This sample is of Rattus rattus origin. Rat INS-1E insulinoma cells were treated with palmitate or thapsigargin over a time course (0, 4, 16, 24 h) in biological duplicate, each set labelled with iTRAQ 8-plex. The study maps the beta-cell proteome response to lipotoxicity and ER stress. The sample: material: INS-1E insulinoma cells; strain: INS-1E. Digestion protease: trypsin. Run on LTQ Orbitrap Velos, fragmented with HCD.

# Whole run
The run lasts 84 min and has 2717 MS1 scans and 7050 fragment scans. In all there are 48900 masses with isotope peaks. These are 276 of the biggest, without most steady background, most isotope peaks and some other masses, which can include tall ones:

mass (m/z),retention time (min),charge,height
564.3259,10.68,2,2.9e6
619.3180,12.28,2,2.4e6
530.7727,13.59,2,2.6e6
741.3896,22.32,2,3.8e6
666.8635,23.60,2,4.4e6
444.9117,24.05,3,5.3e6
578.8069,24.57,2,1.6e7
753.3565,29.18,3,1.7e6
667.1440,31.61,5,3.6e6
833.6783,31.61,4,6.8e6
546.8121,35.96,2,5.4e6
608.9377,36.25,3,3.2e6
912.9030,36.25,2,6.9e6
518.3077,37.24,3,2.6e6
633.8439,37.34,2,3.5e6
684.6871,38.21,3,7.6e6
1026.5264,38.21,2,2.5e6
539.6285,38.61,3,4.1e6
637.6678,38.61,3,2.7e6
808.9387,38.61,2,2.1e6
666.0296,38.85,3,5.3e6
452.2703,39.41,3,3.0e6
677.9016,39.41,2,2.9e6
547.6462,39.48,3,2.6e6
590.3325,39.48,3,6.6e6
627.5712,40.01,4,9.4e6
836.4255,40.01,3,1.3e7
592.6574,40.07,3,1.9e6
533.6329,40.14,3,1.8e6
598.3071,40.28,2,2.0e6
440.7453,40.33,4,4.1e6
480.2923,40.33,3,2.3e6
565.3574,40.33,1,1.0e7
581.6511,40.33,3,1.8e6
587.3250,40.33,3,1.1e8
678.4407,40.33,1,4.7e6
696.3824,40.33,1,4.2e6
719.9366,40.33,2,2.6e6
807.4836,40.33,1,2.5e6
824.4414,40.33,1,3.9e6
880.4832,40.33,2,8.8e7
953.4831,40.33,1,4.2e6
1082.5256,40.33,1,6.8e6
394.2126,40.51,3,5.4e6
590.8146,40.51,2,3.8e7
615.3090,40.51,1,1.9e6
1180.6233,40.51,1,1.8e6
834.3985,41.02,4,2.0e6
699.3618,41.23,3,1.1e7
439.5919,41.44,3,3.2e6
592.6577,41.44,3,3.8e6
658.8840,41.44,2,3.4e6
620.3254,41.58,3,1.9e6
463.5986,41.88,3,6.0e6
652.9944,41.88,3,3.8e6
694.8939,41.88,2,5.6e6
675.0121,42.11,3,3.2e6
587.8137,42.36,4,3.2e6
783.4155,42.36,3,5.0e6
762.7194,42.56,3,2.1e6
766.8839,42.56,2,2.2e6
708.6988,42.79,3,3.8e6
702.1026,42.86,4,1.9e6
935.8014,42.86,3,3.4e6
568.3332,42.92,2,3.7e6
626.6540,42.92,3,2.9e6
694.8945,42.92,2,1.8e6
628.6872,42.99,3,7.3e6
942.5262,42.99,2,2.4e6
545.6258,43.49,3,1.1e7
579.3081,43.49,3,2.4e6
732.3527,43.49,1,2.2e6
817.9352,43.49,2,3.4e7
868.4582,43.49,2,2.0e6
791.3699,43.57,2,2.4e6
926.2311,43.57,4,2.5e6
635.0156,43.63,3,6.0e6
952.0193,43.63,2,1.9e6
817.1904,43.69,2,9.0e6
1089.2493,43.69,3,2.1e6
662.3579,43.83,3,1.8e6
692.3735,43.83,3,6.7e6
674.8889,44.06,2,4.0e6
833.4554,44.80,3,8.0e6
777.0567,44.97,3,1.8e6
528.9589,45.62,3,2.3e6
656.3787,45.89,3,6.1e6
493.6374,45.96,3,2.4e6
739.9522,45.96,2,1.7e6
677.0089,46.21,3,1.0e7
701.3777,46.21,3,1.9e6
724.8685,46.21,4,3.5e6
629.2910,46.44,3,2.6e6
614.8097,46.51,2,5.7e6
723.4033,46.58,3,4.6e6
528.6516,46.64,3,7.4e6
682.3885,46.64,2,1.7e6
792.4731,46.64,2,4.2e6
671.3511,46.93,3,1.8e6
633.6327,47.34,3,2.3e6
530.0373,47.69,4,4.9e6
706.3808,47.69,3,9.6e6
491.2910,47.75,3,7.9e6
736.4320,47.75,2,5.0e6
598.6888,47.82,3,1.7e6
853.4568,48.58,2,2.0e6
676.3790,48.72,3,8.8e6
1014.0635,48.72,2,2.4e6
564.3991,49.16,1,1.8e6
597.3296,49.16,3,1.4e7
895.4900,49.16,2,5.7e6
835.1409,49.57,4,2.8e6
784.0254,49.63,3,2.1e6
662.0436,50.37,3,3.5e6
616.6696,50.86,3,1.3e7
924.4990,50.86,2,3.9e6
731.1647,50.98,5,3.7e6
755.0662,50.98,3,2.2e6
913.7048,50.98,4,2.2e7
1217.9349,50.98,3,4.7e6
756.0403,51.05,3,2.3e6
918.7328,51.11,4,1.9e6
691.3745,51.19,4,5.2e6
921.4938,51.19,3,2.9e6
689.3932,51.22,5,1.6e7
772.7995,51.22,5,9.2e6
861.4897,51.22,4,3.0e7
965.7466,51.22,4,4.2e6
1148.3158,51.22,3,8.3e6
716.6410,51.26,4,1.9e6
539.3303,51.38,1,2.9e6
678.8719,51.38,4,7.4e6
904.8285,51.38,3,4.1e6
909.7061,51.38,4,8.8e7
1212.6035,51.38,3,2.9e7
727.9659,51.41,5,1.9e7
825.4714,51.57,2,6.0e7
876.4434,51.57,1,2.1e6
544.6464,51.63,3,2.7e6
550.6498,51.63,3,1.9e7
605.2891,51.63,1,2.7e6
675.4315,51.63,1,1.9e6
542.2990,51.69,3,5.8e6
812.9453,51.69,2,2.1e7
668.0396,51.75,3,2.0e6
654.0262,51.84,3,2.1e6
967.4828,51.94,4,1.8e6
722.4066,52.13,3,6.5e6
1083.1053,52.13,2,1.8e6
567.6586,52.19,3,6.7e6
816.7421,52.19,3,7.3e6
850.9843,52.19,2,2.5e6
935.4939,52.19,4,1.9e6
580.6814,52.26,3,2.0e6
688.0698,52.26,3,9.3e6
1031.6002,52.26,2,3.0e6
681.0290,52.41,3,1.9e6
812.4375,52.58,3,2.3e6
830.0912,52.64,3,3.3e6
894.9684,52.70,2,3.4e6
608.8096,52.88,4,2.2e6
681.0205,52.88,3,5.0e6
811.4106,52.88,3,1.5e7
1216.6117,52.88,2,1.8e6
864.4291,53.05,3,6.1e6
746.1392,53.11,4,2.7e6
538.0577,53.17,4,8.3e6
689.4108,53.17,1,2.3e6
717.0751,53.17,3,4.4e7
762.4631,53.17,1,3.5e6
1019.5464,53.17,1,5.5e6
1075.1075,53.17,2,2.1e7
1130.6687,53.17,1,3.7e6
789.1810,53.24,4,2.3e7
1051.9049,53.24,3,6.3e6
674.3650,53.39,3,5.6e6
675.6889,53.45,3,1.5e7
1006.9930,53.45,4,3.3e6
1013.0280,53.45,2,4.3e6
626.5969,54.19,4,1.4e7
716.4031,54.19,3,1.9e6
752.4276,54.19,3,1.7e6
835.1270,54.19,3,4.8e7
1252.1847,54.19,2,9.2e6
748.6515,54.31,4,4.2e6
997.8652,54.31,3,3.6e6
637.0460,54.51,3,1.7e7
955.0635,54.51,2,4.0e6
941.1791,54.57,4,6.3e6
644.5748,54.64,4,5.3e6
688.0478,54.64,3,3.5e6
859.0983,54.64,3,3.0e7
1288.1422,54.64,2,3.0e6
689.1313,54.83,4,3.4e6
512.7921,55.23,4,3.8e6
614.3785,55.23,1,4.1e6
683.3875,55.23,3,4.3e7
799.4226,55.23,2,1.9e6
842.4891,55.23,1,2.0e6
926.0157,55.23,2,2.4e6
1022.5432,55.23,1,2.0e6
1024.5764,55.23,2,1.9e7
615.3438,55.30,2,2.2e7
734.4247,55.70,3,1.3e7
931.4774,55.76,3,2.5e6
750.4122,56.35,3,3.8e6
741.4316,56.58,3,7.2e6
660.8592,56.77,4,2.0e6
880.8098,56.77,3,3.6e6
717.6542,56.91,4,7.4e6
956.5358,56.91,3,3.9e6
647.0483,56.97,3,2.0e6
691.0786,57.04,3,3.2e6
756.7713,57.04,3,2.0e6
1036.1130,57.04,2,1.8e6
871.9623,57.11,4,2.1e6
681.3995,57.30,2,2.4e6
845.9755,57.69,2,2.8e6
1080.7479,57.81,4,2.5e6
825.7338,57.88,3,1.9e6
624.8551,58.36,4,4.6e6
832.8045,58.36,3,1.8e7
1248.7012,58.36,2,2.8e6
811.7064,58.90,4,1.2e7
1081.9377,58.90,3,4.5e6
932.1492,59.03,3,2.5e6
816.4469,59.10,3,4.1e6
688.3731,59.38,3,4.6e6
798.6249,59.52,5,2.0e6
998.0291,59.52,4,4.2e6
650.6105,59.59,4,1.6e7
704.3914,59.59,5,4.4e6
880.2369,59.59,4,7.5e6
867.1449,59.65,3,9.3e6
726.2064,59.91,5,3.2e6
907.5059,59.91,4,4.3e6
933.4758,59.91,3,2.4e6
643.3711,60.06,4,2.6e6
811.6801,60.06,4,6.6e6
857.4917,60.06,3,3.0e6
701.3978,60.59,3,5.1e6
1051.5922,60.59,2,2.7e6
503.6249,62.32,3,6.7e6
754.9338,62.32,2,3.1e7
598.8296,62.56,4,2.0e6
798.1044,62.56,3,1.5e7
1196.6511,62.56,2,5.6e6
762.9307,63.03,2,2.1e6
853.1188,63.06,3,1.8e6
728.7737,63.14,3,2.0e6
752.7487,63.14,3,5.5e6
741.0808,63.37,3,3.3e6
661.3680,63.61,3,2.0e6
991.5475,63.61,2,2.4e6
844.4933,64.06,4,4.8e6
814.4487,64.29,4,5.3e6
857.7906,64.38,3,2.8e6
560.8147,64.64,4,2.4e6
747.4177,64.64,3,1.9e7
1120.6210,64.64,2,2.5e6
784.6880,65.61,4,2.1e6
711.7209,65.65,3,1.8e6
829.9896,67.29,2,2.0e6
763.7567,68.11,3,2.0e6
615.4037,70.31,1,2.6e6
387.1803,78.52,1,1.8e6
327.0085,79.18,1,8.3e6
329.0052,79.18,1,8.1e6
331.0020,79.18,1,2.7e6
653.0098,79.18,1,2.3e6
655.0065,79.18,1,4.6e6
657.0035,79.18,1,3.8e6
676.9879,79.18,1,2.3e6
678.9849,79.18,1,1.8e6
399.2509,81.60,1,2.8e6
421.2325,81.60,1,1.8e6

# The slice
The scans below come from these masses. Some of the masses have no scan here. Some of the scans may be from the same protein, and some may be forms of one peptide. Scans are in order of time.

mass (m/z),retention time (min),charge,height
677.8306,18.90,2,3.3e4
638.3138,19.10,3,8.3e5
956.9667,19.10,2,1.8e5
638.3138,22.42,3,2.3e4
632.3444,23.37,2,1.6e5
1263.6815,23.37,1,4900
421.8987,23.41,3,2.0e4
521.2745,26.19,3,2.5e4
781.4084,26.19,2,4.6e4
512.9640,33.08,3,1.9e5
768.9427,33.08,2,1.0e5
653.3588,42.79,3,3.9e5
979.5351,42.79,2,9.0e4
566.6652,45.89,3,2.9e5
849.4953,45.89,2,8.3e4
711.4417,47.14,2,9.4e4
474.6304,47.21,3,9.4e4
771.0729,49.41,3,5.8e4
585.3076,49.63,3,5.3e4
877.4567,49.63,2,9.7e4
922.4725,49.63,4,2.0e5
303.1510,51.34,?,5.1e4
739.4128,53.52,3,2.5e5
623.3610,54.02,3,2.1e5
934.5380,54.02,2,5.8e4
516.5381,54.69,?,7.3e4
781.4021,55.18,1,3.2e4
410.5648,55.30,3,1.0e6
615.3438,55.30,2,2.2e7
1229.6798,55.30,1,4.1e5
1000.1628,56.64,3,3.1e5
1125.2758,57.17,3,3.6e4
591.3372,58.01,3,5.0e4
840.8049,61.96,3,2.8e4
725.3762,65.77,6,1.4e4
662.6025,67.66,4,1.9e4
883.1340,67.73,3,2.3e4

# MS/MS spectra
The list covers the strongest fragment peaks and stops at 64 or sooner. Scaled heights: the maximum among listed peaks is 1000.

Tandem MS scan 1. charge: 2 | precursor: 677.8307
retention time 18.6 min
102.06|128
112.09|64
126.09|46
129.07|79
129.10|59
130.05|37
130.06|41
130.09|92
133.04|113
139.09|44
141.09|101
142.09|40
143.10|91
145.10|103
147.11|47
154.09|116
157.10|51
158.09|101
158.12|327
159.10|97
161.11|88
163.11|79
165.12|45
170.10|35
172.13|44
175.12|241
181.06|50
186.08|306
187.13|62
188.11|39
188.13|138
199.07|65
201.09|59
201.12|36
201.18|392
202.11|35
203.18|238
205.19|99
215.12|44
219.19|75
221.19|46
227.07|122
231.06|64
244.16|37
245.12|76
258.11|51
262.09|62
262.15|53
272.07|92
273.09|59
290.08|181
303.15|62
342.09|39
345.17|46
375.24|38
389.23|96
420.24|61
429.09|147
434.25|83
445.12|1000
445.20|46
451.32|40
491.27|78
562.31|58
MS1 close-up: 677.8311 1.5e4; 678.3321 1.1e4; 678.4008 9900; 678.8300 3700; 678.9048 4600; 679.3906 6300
Call: [+304.2054]-EGAEC[+57.0215]ELSR
Confidence: highly likely, 90%
Peak annotations:
* 175.12 = y1
* 262.15 = y2
* 375.24 = y3
* 434.25 = b1
* 491.27 = b2
* 562.31 = b3
* 158.09 = y1-NH3
* 245.12 = y2-NH3
* 102.06 = immonium E
* 112.09 = immonium R-NH3
* 133.04 = immonium C(cam)

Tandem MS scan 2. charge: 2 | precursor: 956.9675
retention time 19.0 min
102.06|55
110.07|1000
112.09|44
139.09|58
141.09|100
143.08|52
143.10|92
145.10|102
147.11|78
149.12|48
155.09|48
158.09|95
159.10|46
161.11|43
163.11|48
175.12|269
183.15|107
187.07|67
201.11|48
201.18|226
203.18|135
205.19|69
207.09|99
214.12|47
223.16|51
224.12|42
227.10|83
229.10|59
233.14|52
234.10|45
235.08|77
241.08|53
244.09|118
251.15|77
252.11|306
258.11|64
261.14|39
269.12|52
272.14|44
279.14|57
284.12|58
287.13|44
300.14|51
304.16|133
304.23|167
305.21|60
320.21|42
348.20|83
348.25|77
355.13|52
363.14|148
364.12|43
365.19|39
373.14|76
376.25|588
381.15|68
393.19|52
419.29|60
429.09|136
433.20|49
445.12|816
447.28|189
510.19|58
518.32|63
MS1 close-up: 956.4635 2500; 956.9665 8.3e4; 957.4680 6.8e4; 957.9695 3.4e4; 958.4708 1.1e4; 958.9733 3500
Call: [+304.2054]-AAAADGEPLHNEEER
Confidence: highly likely, 90%
Peak annotations:
* 175.12 = y1
* 304.16 = y2
* 433.20 = y3
* 376.25 = b1
* 447.28 = b2
* 518.32 = b3
* 158.09 = y1-NH3
* 287.13 = y2-NH3
* 348.25 = a1
* 419.29 = a2
* 214.12 = internal AAA
* 244.09 = internal ADG
* 258.11 = internal AAD
* 284.12 = internal GEP
* 348.20 = internal PLH
* 355.13 = internal NEE-H2O
* 363.14 = internal HNE-H2O
* 365.19 = internal LHN
* 373.14 = internal NEE
* 381.15 = internal HNE
* 510.19 = internal HNEE
* 102.06 = immonium E
* 110.07 = immonium H
* 112.09 = immonium R-NH3
* 305.21 = tag ion

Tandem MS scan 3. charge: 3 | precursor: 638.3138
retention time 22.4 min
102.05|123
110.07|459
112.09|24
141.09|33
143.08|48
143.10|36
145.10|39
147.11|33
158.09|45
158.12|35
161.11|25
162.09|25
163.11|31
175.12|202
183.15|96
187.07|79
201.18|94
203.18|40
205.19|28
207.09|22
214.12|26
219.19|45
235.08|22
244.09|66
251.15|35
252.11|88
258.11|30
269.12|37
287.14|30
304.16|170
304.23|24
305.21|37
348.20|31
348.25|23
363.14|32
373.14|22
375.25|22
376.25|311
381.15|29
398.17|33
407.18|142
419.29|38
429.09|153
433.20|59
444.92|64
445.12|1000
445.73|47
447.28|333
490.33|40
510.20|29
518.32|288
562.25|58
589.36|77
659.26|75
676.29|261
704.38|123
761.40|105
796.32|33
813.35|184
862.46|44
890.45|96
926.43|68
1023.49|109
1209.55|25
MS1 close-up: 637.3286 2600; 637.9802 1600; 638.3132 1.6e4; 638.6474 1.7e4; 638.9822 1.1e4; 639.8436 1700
Same neutral mass as scan 2, in a different charge state, but 3 min later. Recurring here: that scan's b1, b2, b3, y1, y2 and y3.
Call: [+304.2054]-AAAADGEPLHNEEER
Confidence: almost certain, 99%
Peak annotations:
* 175.12 = y1
* 304.16 = y2
* 433.20 = y3
* 562.25 = y4
* 676.29 = y5
* 813.35 = y6
* 407.18 = y6^2
* 926.43 = y7
* 1023.49 = y8
* 1209.55 = y10
* 376.25 = b1
* 447.28 = b2
* 518.32 = b3
* 589.36 = b4
* 704.38 = b5
* 761.40 = b6
* 890.45 = b7
* 158.09 = y1-NH3
* 287.14 = y2-NH3
* 659.26 = y5-NH3
* 796.32 = y6-NH3
* 398.17 = y6-H2O^2
* 348.25 = a1
* 419.29 = a2
* 490.33 = a3
* 862.46 = a7
* 143.08 = internal AA
* 187.07 = internal AD
* 214.12 = internal AAA
* 244.09 = internal NE
* 251.15 = internal LH
* 252.11 = internal HN
* 258.11 = internal AAD
* 348.20 = internal PLH
* 363.14 = internal HNE-H2O
* 373.14 = internal NEE
* 381.15 = internal HNE
* 510.20 = internal HNEE
* 102.05 = immonium E
* 110.07 = immonium H
* 112.09 = immonium R-NH3
* 305.21 = tag ion

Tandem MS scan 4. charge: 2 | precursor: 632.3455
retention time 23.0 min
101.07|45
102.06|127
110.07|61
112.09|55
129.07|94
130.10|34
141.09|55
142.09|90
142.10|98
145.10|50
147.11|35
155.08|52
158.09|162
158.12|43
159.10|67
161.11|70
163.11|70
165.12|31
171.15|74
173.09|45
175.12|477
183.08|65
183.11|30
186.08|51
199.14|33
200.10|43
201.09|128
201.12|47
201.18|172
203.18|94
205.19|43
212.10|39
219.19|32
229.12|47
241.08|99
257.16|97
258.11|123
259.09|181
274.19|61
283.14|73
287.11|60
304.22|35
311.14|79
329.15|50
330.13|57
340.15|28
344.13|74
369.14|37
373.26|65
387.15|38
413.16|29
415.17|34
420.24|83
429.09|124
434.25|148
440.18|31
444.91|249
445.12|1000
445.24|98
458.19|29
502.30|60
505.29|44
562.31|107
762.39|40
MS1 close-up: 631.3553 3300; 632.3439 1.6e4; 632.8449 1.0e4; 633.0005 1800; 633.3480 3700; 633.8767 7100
Call: [+304.2054]-EAGAEEVVR
Confidence: almost certain, 99%
Peak annotations:
* 175.12 = y1
* 274.19 = y2
* 373.26 = y3
* 502.30 = y4
* 434.25 = b1
* 505.29 = b2
* 562.31 = b3
* 762.39 = b5
* 158.09 = y1-NH3
* 257.16 = y2-NH3
* 200.10 = internal AGA
* 258.11 = internal GAE
* 329.15 = internal AGAE
* 330.13 = internal AEE
* 387.15 = internal GAEE
* 102.06 = immonium E
* 112.09 = immonium R-NH3

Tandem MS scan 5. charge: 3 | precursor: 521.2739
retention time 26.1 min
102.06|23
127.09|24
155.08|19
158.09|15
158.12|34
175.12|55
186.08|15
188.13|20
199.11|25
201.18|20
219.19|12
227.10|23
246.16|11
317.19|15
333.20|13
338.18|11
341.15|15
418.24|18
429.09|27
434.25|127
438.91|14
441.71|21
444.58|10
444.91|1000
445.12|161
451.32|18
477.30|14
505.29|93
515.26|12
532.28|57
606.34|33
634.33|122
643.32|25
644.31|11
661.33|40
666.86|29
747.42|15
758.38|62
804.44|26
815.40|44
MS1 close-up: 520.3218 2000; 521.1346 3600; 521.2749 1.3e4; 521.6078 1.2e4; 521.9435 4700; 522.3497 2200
Call: [+304.2054]-EAELGPENTAAR
Confidence: almost certain, 99%
Peak annotations:
* 175.12 = y1
* 246.16 = y2
* 317.19 = y3
* 418.24 = y4
* 532.28 = y5
* 661.33 = y6
* 758.38 = y7
* 815.40 = y8
* 434.25 = b1
* 505.29 = b2
* 634.33 = b3
* 747.42 = b4
* 804.44 = b5
* 158.09 = y1-NH3
* 643.32 = y6-H2O
* 477.30 = a2
* 606.34 = a3
* 341.15 = internal PEN
* 102.06 = immonium E
* 644.31 = y6-H2O iso1

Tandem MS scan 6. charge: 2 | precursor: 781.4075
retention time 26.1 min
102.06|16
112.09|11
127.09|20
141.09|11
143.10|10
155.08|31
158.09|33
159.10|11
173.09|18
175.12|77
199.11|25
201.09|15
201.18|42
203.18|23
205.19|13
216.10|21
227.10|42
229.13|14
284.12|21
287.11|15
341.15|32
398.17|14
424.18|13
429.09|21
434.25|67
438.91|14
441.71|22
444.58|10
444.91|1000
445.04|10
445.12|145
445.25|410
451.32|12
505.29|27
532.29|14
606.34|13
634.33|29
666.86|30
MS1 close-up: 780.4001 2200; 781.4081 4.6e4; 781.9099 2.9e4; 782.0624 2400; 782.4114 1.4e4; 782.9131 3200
The same neutral mass as scan 5, at another charge and at about the same time. Shared peaks include scan 5's b1, b2, b3, y1 and y5.
Call: [+304.2054]-EAELGPENTAAR
Confidence: highly likely, 90%
Peak annotations:
* 175.12 = y1
* 532.29 = y5
* 434.25 = b1
* 505.29 = b2
* 634.33 = b3
* 158.09 = y1-NH3
* 229.13 = y2-NH3
* 606.34 = a3
* 102.06 = immonium E
* 112.09 = immonium R-NH3

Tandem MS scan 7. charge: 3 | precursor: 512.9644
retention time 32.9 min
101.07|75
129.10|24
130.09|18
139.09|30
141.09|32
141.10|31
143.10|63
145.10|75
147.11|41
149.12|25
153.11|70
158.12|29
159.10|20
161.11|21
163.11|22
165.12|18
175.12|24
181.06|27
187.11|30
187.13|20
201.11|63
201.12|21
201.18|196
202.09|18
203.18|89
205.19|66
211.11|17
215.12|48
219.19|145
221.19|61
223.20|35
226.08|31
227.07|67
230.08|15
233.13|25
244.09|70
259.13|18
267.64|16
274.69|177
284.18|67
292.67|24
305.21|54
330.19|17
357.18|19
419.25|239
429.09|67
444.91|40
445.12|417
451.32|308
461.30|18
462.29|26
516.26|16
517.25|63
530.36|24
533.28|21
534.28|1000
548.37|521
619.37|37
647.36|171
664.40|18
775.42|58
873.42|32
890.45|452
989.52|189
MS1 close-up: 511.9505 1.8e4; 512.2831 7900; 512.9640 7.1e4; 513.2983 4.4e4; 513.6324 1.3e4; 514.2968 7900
Call: [+304.2054]-NDLQDVPK[+304.2054]
Confidence: almost certain, 99%
Peak annotations:
* 451.32 = y1
* 548.37 = y2
* 274.69 = y2^2
* 419.25 = b1
* 534.28 = b2
* 647.36 = b3
* 775.42 = b4
* 890.45 = b5
* 989.52 = b6
* 530.36 = y2-H2O
* 516.26 = b2-H2O
* 517.25 = b2-NH3
* 873.42 = b5-NH3
* 619.37 = a3
* 244.09 = internal QD
* 357.18 = internal DLQ
* 101.07 = immonium Q
* 305.21 = tag ion

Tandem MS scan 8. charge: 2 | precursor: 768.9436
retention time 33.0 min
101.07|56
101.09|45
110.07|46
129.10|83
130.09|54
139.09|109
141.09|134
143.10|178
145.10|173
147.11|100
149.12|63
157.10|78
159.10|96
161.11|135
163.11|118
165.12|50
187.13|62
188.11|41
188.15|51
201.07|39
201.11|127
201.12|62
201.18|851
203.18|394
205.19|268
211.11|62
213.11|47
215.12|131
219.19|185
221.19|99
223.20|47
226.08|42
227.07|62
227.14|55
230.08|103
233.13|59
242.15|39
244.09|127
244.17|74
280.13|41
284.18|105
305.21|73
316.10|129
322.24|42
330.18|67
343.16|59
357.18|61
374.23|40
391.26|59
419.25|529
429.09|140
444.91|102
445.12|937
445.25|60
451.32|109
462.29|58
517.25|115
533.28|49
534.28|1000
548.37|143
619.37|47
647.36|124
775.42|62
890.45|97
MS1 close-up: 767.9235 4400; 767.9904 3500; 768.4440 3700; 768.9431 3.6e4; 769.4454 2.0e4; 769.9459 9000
Same neutral mass as scan 7, at another charge and at about the same time. Recurring here: that scan's b1, b2, b3, b4, b5, y1 and y2.
Call: [+304.2054]-NDLQDVPK[+304.2054]
Confidence: almost certain, 99%
Peak annotations:
* 451.32 = y1
* 548.37 = y2
* 419.25 = b1
* 534.28 = b2
* 647.36 = b3
* 775.42 = b4
* 890.45 = b5
* 517.25 = b2-NH3
* 391.26 = a1
* 619.37 = a3
* 343.16 = internal QDV
* 357.18 = internal DLQ
* 101.07 = immonium Q
* 305.21 = tag ion

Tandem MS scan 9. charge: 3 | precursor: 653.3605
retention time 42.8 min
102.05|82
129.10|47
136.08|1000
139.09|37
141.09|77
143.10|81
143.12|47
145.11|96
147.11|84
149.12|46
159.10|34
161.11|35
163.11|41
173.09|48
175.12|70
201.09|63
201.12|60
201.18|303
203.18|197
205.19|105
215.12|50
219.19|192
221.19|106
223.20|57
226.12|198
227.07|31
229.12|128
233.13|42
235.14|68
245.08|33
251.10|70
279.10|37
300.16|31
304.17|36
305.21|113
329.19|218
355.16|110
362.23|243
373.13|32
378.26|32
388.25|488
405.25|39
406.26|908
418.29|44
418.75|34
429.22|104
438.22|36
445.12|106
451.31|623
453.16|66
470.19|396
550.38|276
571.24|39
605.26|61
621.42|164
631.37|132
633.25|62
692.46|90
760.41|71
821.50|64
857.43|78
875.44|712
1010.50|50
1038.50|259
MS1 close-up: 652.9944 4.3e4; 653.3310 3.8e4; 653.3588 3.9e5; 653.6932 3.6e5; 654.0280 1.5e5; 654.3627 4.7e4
Call: [+304.2054]-TPQEDYVEAAVK[+304.2054]
Confidence: almost certain, 99%
Peak annotations:
* 451.31 = y1
* 550.38 = y2
* 621.42 = y3
* 692.46 = y4
* 821.50 = y5
* 406.26 = b1
* 631.37 = b3
* 760.41 = b4
* 875.44 = b5
* 1038.50 = b6
* 857.43 = b5-H2O
* 378.26 = a1
* 1010.50 = a6
* 173.09 = internal EA-CO
* 201.09 = internal EA
* 201.12 = internal VE-CO
* 226.12 = internal PQ
* 227.07 = internal ED-H2O
* 229.12 = internal VE
* 245.08 = internal ED
* 251.10 = internal DY-CO
* 279.10 = internal DY
* 300.16 = internal VEA
* 355.16 = internal PQE
* 373.13 = internal QED
* 470.19 = internal PQED
* 633.25 = internal PQEDY
* 102.05 = immonium E
* 136.08 = immonium Y
* 305.21 = tag ion

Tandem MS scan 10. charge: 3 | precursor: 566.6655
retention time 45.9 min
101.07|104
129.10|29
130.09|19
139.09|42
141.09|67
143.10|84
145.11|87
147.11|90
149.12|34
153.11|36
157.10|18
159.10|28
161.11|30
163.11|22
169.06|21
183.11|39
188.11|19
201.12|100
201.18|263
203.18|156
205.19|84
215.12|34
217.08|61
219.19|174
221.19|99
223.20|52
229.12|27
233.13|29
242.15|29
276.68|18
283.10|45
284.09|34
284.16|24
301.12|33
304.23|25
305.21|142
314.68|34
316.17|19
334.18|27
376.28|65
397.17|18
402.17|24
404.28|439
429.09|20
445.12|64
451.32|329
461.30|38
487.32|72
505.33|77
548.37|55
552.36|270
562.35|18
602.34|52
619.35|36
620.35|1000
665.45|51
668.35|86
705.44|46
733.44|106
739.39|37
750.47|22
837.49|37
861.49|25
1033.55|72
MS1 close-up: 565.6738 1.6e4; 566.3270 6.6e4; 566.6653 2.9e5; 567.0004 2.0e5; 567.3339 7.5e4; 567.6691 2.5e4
Call: [+304.2054]-VTDLQGDLTK[+304.2054]
Confidence: almost certain, 99%
Peak annotations:
* 451.32 = y1
* 552.36 = y2
* 276.68 = y2^2
* 665.45 = y3
* 837.49 = y5
* 404.28 = b1
* 505.33 = b2
* 620.35 = b3
* 733.44 = b4
* 861.49 = b5
* 1033.55 = b7
* 487.32 = b2-H2O
* 602.34 = b3-H2O
* 376.28 = a1
* 705.44 = a4
* 201.12 = internal DL-CO
* 217.08 = internal TD
* 229.12 = internal DL
* 242.15 = internal LQ
* 301.12 = internal QGD
* 101.07 = immonium Q
* 305.21 = tag ion

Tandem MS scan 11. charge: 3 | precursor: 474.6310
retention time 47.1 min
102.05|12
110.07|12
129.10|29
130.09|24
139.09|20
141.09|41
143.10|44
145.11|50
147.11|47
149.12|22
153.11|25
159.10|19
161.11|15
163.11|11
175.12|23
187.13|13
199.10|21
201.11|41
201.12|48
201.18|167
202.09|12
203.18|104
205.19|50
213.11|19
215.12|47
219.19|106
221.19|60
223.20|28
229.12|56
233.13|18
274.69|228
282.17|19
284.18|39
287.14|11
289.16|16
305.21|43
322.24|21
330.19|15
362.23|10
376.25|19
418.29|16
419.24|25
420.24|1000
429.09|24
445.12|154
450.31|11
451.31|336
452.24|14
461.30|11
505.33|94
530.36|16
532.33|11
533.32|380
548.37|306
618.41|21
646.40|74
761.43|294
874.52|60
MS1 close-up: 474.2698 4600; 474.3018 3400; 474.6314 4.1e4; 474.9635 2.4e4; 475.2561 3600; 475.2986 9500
Call: [+304.2054]-DIIDIPK[+304.2054]
Confidence: almost certain, 99%
Peak annotations:
* 451.31 = y1
* 548.37 = y2
* 274.69 = y2^2
* 420.24 = b1
* 533.32 = b2
* 646.40 = b3
* 761.43 = b4
* 874.52 = b5
* 530.36 = y2-H2O
* 505.33 = a2
* 618.41 = a3
* 201.12 = internal ID-CO
* 229.12 = internal ID
* 305.21 = tag ion

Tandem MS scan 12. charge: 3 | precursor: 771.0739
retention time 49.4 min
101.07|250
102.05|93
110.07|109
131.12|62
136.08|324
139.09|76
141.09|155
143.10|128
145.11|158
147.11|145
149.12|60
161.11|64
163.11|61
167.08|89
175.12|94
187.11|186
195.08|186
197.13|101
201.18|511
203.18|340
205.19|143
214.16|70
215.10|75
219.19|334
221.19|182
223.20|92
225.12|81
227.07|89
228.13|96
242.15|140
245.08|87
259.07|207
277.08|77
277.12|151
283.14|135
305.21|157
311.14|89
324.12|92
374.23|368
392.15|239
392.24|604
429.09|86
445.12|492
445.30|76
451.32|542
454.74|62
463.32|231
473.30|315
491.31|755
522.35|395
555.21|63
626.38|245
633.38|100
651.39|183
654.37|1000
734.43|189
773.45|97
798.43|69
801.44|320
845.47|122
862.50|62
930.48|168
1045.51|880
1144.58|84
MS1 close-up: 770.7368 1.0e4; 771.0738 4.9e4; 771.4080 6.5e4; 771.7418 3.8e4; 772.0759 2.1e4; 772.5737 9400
Call: [+304.2054]-SVYFEDVQLQM[+15.9949]EAK[+304.2054]
Confidence: almost certain, 99%
Peak annotations:
* 451.32 = y1
* 522.35 = y2
* 651.39 = y3
* 798.43 = y4
* 392.24 = b1
* 491.31 = b2
* 654.37 = b3
* 801.44 = b4
* 930.48 = b5
* 1045.51 = b6
* 1144.58 = b7
* 633.38 = y3-H2O
* 734.43 = y4-CH4SO
* 862.50 = y5-CH4SO
* 454.74 = y5-H2O^2
* 473.30 = b2-H2O
* 463.32 = a2
* 626.38 = a3
* 773.45 = a4
* 187.11 = internal DV-CO
* 214.16 = internal QL-CO
* 215.10 = internal DV
* 227.07 = internal ED-H2O
* 228.13 = internal VQ
* 242.15 = internal QL
* 245.08 = internal ED
* 259.07 = internal M[+15.9949]E-H2O
* 277.08 = internal M[+15.9949]E
* 277.12 = internal FE
* 283.14 = internal YF-CO
* 311.14 = internal YF
* 392.15 = internal FED
* 555.21 = internal YFED
* 101.07 = immonium Q
* 102.05 = immonium E
* 136.08 = immonium Y
* 305.21 = tag ion

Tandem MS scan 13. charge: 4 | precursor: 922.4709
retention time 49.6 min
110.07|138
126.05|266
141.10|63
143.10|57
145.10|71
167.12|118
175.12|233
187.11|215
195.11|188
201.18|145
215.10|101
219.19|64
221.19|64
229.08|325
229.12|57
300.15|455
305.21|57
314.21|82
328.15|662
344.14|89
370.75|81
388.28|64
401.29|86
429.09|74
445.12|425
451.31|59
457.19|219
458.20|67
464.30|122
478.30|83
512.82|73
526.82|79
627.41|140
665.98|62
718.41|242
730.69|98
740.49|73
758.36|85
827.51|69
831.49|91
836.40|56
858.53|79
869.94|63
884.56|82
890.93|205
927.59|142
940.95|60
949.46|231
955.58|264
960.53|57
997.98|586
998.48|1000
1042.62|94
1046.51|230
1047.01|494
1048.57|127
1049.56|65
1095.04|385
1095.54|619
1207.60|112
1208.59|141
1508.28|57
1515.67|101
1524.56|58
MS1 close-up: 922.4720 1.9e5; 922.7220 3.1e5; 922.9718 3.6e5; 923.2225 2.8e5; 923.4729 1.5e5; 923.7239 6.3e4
Call: [+42.0106]-ADVESPPK[+304.2054]LSGAPPPPEGVGGGHC[+57.0215]SEISTELIR
Confidence: almost certain, 99%
Peak annotations:
* 175.12 = y1
* 401.29 = y3
* 718.41 = y6
* 831.49 = y7
* 960.53 = y8
* 1207.60 = y10
* 758.36 = y14^2
* 836.40 = y16^2
* 949.46 = y18^2
* 997.98 = y19^2
* 1046.51 = y20^2
* 1095.04 = y21^2
* 229.08 = b2
* 328.15 = b3
* 457.19 = b4
* 940.95 = y18-NH3^2
* 300.15 = a3
* 167.12 = internal PP-CO
* 187.11 = internal DV-CO
* 195.11 = internal PP
* 215.10 = internal DV
* 229.12 = internal VE
* 344.14 = internal DVE
* 627.41 = internal PPK[+304.2054]
* 740.49 = internal PPK[+304.2054]L
* 858.53 = internal PK[+304.2054]LSGA
* 884.56 = internal PPK[+304.2054]LSG
* 110.07 = immonium H
* 305.21 = tag ion
* 458.20 = b4 iso1
* 998.48 = y19^2 iso1
* 1047.01 = y20^2 iso1
* 1095.54 = y21^2 iso1
* 1208.59 = y10 iso1

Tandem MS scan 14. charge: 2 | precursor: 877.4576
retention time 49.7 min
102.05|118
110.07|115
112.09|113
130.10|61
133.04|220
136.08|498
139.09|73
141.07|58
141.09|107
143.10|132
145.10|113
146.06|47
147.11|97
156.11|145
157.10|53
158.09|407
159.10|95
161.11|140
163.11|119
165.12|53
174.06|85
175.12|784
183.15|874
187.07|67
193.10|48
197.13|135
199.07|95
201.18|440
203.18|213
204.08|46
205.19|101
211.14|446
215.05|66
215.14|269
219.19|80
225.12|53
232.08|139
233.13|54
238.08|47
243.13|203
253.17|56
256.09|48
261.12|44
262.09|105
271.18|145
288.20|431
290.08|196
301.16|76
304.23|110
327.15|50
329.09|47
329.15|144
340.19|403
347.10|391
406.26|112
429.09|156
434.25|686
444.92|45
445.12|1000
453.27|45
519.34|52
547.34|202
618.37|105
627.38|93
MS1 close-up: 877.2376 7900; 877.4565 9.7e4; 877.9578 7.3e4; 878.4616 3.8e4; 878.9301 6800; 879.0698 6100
Call: [+304.2054]-ELAC[+57.0215]EGYPIELR
Confidence: almost certain, 99%
Peak annotations:
* 175.12 = y1
* 288.20 = y2
* 627.38 = y5
* 434.25 = b1
* 547.34 = b2
* 618.37 = b3
* 158.09 = y1-NH3
* 271.18 = y2-NH3
* 406.26 = a1
* 519.34 = a2
* 329.09 = internal C[+57.0215]EG-H2O
* 340.19 = internal PIE
* 347.10 = internal C[+57.0215]EG
* 453.27 = internal PIEL
* 102.05 = immonium E
* 112.09 = immonium R-NH3
* 133.04 = immonium C(cam)
* 136.08 = immonium Y

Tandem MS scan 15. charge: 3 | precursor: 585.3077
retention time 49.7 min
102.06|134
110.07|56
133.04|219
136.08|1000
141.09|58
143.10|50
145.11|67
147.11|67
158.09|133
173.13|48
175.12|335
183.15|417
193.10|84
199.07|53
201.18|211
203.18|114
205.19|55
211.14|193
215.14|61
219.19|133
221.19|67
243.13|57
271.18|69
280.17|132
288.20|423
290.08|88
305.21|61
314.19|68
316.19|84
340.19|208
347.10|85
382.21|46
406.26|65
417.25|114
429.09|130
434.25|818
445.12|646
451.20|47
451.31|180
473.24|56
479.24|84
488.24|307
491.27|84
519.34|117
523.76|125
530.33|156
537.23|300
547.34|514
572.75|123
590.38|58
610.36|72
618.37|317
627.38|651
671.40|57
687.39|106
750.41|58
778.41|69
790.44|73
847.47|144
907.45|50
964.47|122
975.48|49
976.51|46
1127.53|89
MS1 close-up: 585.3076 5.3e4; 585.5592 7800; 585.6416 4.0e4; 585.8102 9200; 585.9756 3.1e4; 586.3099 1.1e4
Same neutral mass as scan 14, in a different charge state and at about the same time. Shared peaks include that scan's b1, b2, b3, y1, y2 and y5.
Call: [+304.2054]-ELAC[+57.0215]EGYPIELR
Confidence: almost certain, 99%
Peak annotations:
* 175.12 = y1
* 288.20 = y2
* 417.25 = y3
* 530.33 = y4
* 627.38 = y5
* 314.19 = y5^2
* 790.44 = y6
* 847.47 = y7
* 976.51 = y8
* 434.25 = b1
* 547.34 = b2
* 618.37 = b3
* 778.41 = b4
* 907.45 = b5
* 964.47 = b6
* 1127.53 = b7
* 158.09 = y1-NH3
* 271.18 = y2-NH3
* 610.36 = y5-NH3
* 406.26 = a1
* 519.34 = a2
* 590.38 = a3
* 750.41 = a4
* 183.15 = internal PI-CO
* 211.14 = internal PI
* 215.14 = internal IE-CO
* 243.13 = internal IE
* 290.08 = internal C[+57.0215]E
* 340.19 = internal PIE
* 347.10 = internal C[+57.0215]EG
* 102.06 = immonium E
* 133.04 = immonium C(cam)
* 136.08 = immonium Y
* 305.21 = tag ion

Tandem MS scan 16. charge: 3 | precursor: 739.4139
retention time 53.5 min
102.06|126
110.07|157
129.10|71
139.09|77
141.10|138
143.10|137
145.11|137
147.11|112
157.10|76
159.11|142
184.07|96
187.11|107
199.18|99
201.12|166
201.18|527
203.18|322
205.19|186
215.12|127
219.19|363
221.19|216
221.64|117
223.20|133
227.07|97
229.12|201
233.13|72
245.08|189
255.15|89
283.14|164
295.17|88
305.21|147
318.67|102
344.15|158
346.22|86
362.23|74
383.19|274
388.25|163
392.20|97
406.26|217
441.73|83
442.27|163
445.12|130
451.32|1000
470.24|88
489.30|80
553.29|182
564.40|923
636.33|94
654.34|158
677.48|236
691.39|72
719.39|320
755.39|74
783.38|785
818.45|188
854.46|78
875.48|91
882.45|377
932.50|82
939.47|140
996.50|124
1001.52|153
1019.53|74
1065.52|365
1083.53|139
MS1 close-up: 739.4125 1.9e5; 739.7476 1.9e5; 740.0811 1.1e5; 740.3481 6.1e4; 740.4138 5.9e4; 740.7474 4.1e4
Call: [+304.2054]-TM[+15.9949]TEVGGSVEDLILK[+304.2054]
Confidence: almost certain, 99%
Peak annotations:
* 451.32 = y1
* 564.40 = y2
* 677.48 = y3
* 406.26 = b1
* 553.29 = b2
* 654.34 = b3
* 783.38 = b4
* 882.45 = b5
* 939.47 = b6
* 996.50 = b7
* 1083.53 = b8
* 489.30 = b2-CH4SO
* 636.33 = b3-H2O
* 719.39 = b4-CH4SO
* 818.45 = b5-CH4SO
* 875.48 = b6-CH4SO
* 932.50 = b7-CH4SO
* 1019.53 = b8-CH4SO
* 1065.52 = b8-H2O
* 755.39 = a4
* 854.46 = a5
* 344.15 = internal VED
* 102.06 = immonium E
* 305.21 = tag ion

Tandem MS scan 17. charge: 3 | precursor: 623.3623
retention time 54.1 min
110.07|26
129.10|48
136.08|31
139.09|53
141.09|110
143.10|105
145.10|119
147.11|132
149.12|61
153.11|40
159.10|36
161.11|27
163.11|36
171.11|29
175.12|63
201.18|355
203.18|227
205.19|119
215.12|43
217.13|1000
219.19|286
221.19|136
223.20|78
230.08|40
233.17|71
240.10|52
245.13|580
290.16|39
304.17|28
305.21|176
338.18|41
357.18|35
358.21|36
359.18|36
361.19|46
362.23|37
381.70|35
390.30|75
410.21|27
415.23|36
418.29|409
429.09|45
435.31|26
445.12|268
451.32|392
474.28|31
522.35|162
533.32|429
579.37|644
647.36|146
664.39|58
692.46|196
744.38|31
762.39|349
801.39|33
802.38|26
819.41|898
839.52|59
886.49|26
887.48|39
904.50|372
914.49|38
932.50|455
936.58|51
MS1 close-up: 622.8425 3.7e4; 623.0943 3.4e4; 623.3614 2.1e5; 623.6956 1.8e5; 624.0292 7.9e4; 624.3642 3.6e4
Call: [+304.2054]-LDNDGLPFIGAK[+304.2054]
Confidence: almost certain, 99%
Peak annotations:
* 451.32 = y1
* 522.35 = y2
* 579.37 = y3
* 692.46 = y4
* 839.52 = y5
* 936.58 = y6
* 418.29 = b1
* 533.32 = b2
* 647.36 = b3
* 762.39 = b4
* 819.41 = b5
* 932.50 = b6
* 744.38 = b4-H2O
* 802.38 = b5-NH3
* 914.49 = b6-H2O
* 390.30 = a1
* 904.50 = a6
* 171.11 = internal GL
* 217.13 = internal PF-CO
* 230.08 = internal DN
* 245.13 = internal PF
* 358.21 = internal LPF
* 415.23 = internal GLPF
* 305.21 = tag ion

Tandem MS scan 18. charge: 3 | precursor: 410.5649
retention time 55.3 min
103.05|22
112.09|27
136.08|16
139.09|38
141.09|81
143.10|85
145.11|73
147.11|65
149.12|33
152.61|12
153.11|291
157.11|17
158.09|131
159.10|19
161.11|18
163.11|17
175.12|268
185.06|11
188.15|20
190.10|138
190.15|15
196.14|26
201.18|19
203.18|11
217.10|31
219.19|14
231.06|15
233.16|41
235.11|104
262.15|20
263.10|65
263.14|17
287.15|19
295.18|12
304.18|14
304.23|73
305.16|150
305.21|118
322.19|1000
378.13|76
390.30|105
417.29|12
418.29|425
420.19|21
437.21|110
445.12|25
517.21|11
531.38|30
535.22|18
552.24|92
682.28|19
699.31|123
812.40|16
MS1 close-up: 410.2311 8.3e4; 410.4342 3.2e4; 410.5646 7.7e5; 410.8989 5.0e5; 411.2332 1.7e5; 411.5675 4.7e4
Call: [+304.2054]-IIFDDFR
Confidence: almost certain, 99%
Peak annotations:
* 175.12 = y1
* 322.19 = y2
* 437.21 = y3
* 552.24 = y4
* 699.31 = y5
* 812.40 = y6
* 418.29 = b1
* 531.38 = b2
* 157.11 = y1-H2O
* 158.09 = y1-NH3
* 304.18 = y2-H2O
* 305.16 = y2-NH3
* 420.19 = y3-NH3
* 535.22 = y4-NH3
* 682.28 = y5-NH3
* 390.30 = a1
* 231.06 = internal DD
* 235.11 = internal FD-CO
* 263.10 = internal FD
* 378.13 = internal FDD
* 112.09 = immonium R-NH3
* 305.21 = tag ion

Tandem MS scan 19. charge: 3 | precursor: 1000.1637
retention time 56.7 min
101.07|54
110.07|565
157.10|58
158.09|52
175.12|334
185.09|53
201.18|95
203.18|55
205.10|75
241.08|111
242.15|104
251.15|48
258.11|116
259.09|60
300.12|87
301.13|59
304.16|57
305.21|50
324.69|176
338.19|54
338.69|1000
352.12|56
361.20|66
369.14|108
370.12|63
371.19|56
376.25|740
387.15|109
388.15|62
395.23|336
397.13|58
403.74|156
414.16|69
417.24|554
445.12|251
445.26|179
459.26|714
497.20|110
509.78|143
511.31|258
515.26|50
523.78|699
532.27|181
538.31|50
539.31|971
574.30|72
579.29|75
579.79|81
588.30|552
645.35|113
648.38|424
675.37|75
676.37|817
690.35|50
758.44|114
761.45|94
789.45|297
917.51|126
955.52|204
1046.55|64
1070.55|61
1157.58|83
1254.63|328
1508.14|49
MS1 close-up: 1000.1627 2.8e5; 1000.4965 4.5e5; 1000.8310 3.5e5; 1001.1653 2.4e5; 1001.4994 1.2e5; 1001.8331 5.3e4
Call: [+304.2054]-AYHLQEEFGSTLPSDNM[+15.9949]LLDLER
Confidence: almost certain, 99%
Peak annotations:
* 175.12 = y1
* 304.16 = y2
* 417.24 = y3
* 532.27 = y4
* 645.35 = y5
* 758.44 = y6
* 376.25 = b1
* 539.31 = b2
* 676.37 = b3
* 338.69 = b3^2
* 789.45 = b4
* 395.23 = b4^2
* 917.51 = b5
* 459.26 = b5^2
* 1046.55 = b6
* 523.78 = b6^2
* 588.30 = b7^2
* 690.35 = b9^2
* 158.09 = y1-NH3
* 955.52 = y8-CH4SO
* 1070.55 = y9-CH4SO
* 1254.63 = y11-CH4SO
* 1157.58 = b7-H2O
* 579.29 = b7-H2O^2
* 579.79 = b7-NH3^2
* 511.31 = a2
* 648.38 = a3
* 761.45 = a4
* 157.10 = internal PS-CO
* 185.09 = internal PS
* 205.10 = internal FG
* 241.08 = internal EE-H2O
* 242.15 = internal LQ
* 251.15 = internal HL
* 258.11 = internal QE
* 259.09 = internal EE
* 300.12 = internal PSD
* 301.13 = internal YH
* 369.14 = internal QEE-H2O
* 371.19 = internal LQE
* 387.15 = internal QEE
* 414.16 = internal PSDN
* 101.07 = immonium Q
* 110.07 = immonium H
* 305.21 = tag ion
* 388.15 = internal QEE iso1

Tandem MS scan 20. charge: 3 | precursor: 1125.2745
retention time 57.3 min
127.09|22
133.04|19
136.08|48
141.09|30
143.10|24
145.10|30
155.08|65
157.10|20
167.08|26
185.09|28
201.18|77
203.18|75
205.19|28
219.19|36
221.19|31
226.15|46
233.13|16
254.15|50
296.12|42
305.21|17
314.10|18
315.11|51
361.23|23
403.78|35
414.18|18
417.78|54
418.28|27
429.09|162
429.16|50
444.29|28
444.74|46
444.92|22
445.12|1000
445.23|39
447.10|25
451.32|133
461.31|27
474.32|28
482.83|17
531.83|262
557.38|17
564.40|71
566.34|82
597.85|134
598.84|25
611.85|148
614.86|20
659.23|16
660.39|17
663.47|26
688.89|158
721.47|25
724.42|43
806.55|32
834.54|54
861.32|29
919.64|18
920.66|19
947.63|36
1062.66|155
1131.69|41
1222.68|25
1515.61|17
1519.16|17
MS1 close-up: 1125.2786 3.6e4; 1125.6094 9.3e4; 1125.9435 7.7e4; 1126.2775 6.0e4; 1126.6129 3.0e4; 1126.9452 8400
Call: [+304.2054]-RIFLIDC[+57.0215]PGVVYPSEDSETDIVLK[+304.2054]
Confidence: highly likely, 90%
Peak annotations:
* 451.32 = y1
* 564.40 = y2
* 663.47 = y3
* 461.31 = b1
* 721.47 = b3
* 361.23 = b3^2
* 834.54 = b4
* 417.78 = b4^2
* 947.63 = b5
* 474.32 = b5^2
* 1062.66 = b6
* 531.83 = b6^2
* 1222.68 = b7
* 611.85 = b7^2
* 688.89 = b9^2
* 806.55 = a4
* 919.64 = a5
* 254.15 = internal PGV
* 315.11 = internal C[+57.0215]PG
* 414.18 = internal C[+57.0215]PGV
* 429.16 = internal PSED
* 133.04 = immonium C(cam)
* 136.08 = immonium Y
* 305.21 = tag ion
* 418.28 = b4^2 iso1
* 920.66 = a5 iso1

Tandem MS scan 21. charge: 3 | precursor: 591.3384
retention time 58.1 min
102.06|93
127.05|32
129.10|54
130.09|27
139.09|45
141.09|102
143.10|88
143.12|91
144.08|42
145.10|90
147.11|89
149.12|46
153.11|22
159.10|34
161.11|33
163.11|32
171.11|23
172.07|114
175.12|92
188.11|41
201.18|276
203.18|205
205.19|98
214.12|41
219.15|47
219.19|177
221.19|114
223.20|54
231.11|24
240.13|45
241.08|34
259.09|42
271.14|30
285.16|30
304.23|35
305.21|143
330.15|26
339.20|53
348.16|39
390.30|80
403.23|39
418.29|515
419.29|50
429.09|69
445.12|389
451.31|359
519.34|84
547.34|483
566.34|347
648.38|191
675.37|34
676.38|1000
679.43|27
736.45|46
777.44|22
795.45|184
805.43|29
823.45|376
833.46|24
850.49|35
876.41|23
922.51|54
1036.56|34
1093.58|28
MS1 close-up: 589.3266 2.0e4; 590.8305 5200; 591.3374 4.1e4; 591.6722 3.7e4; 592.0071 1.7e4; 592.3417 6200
Call: [+304.2054]-LEEFVNGLDK[+304.2054]
Confidence: almost certain, 99%
Peak annotations:
* 451.31 = y1
* 566.34 = y2
* 679.43 = y3
* 736.45 = y4
* 850.49 = y5
* 418.29 = b1
* 547.34 = b2
* 676.38 = b3
* 823.45 = b4
* 922.51 = b5
* 1036.56 = b6
* 1093.58 = b7
* 833.46 = y5-NH3
* 805.43 = b4-H2O
* 390.30 = a1
* 519.34 = a2
* 648.38 = a3
* 795.45 = a4
* 143.12 = internal GL-CO
* 144.08 = internal NG-CO
* 171.11 = internal GL
* 172.07 = internal NG
* 214.12 = internal VN
* 241.08 = internal EE-H2O
* 259.09 = internal EE
* 271.14 = internal VNG
* 285.16 = internal NGL
* 102.06 = immonium E
* 305.21 = tag ion
* 419.29 = b1 iso1

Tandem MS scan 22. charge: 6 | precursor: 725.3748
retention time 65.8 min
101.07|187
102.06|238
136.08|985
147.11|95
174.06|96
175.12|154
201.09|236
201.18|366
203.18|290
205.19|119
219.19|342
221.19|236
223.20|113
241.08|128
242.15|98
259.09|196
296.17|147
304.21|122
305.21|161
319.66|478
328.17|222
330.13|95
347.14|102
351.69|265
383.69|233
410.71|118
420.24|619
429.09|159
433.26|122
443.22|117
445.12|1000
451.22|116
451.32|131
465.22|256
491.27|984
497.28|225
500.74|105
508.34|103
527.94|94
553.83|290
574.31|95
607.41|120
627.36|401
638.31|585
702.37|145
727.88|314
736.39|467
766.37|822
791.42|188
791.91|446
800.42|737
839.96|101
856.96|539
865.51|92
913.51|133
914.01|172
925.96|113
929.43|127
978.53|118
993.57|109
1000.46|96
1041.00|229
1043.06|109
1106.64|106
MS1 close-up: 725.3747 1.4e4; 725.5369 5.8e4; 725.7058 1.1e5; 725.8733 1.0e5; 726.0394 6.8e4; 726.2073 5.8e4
Call: no confident match

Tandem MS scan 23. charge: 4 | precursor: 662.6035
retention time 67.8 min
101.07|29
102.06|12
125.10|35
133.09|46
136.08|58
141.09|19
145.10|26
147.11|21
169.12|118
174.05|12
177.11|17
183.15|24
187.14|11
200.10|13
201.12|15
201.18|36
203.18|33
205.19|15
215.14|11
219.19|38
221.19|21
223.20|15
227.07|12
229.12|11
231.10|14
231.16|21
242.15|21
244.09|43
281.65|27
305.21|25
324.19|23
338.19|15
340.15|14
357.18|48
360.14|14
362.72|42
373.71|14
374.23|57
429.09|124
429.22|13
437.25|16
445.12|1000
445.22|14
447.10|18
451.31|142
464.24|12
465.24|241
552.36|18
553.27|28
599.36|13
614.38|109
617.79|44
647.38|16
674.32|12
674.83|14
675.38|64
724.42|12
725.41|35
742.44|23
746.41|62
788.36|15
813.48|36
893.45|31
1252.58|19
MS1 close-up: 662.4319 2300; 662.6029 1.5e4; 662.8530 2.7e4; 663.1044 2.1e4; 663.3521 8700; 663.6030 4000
Call: [+304.2054]-C[+57.0215]PLAM[+15.9949]TEELLQDLAQYK[+304.2054]
Confidence: almost certain, 99%
Peak annotations:
* 451.31 = y1
* 614.38 = y2
* 742.44 = y3
* 813.48 = y4
* 465.24 = b1
* 675.38 = b3
* 746.41 = b4
* 893.45 = b5
* 1252.58 = b8
* 724.42 = y3-H2O
* 725.41 = y3-NH3
* 437.25 = a1
* 647.38 = a3
* 357.18 = internal LQD
* 360.14 = internal TEE
* 429.22 = internal PLAM[+15.9949]
* 101.07 = immonium Q
* 102.06 = immonium E
* 136.08 = immonium Y
* 305.21 = tag ion

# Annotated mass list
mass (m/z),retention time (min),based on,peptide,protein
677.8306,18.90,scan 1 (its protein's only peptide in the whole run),[+304.2054]-EGAEC[+57.0215]ELSR,Stim2 (rests on one peptide)
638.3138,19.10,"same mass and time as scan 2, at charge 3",[+304.2054]-AAAADGEPLHNEEER,Ddrgk1
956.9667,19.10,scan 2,[+304.2054]-AAAADGEPLHNEEER,Ddrgk1
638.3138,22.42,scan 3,[+304.2054]-AAAADGEPLHNEEER,Ddrgk1
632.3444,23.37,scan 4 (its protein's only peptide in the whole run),[+304.2054]-EAGAEEVVR,Jade2 (rests on one peptide)
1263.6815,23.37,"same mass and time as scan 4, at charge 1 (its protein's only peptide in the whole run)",[+304.2054]-EAGAEEVVR,Jade2 (rests on one peptide)
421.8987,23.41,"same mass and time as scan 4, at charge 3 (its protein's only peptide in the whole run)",[+304.2054]-EAGAEEVVR,Jade2 (rests on one peptide)
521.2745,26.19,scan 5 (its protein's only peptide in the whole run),[+304.2054]-EAELGPENTAAR,Map1a (rests on one peptide)
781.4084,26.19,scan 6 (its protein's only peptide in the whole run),[+304.2054]-EAELGPENTAAR,Map1a (rests on one peptide)
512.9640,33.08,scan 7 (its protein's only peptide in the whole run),[+304.2054]-NDLQDVPK[+304.2054],Spart (rests on one peptide)
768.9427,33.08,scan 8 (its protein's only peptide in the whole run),[+304.2054]-NDLQDVPK[+304.2054],Spart (rests on one peptide)
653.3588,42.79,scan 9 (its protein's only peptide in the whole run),[+304.2054]-TPQEDYVEAAVK[+304.2054],Dhx38 (rests on one peptide)
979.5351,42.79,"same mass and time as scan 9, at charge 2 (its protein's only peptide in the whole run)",[+304.2054]-TPQEDYVEAAVK[+304.2054],Dhx38 (rests on one peptide)
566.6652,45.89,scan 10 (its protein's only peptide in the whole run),[+304.2054]-VTDLQGDLTK[+304.2054],Wdr47 (rests on one peptide)
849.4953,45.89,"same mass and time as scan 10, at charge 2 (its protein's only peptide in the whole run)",[+304.2054]-VTDLQGDLTK[+304.2054],Wdr47 (rests on one peptide)
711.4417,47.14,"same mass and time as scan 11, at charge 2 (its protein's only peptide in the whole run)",[+304.2054]-DIIDIPK[+304.2054],Rnf146 (rests on one peptide)
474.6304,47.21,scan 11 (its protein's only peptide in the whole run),[+304.2054]-DIIDIPK[+304.2054],Rnf146 (rests on one peptide)
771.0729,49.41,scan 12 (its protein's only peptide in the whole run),[+304.2054]-SVYFEDVQLQM[+15.9949]EAK[+304.2054],Eef2k (rests on one peptide)
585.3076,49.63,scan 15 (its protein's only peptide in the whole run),[+304.2054]-ELAC[+57.0215]EGYPIELR,Adgrl1 (rests on one peptide)
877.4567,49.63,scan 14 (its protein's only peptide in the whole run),[+304.2054]-ELAC[+57.0215]EGYPIELR,Adgrl1 (rests on one peptide)
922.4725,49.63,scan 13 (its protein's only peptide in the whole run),[+42.0106]-ADVESPPK[+304.2054]LSGAPPPPEGVGGGHC[+57.0215]SEISTELIR,Cog4 (rests on one peptide)
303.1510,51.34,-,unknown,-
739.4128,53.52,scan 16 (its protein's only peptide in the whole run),[+304.2054]-TM[+15.9949]TEVGGSVEDLILK[+304.2054],Ctsd (rests on one peptide)
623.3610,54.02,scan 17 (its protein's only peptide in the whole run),[+304.2054]-LDNDGLPFIGAK[+304.2054],Polr1b (rests on one peptide)
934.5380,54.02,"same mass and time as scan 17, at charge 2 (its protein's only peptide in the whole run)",[+304.2054]-LDNDGLPFIGAK[+304.2054],Polr1b (rests on one peptide)
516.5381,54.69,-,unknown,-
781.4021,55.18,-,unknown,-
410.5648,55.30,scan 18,[+304.2054]-IIFDDFR,Stt3a
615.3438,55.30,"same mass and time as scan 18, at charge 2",[+304.2054]-IIFDDFR,Stt3a
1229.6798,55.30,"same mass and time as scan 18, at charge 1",[+304.2054]-IIFDDFR,Stt3a
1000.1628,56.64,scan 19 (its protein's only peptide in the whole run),[+304.2054]-AYHLQEEFGSTLPSDNM[+15.9949]LLDLER,Miga2 (rests on one peptide)
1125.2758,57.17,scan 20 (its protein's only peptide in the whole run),[+304.2054]-RIFLIDC[+57.0215]PGVVYPSEDSETDIVLK[+304.2054],Gnl2 (rests on one peptide)
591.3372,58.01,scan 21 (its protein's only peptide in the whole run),[+304.2054]-LEEFVNGLDK[+304.2054],Rprd2 (rests on one peptide)
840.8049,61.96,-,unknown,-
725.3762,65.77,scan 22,unknown,-
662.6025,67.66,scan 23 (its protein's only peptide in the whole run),[+304.2054]-C[+57.0215]PLAM[+15.9949]TEELLQDLAQYK[+304.2054],Sdad1 (rests on one peptide)
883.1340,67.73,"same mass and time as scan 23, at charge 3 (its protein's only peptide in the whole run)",[+304.2054]-C[+57.0215]PLAM[+15.9949]TEELLQDLAQYK[+304.2054],Sdad1 (rests on one peptide)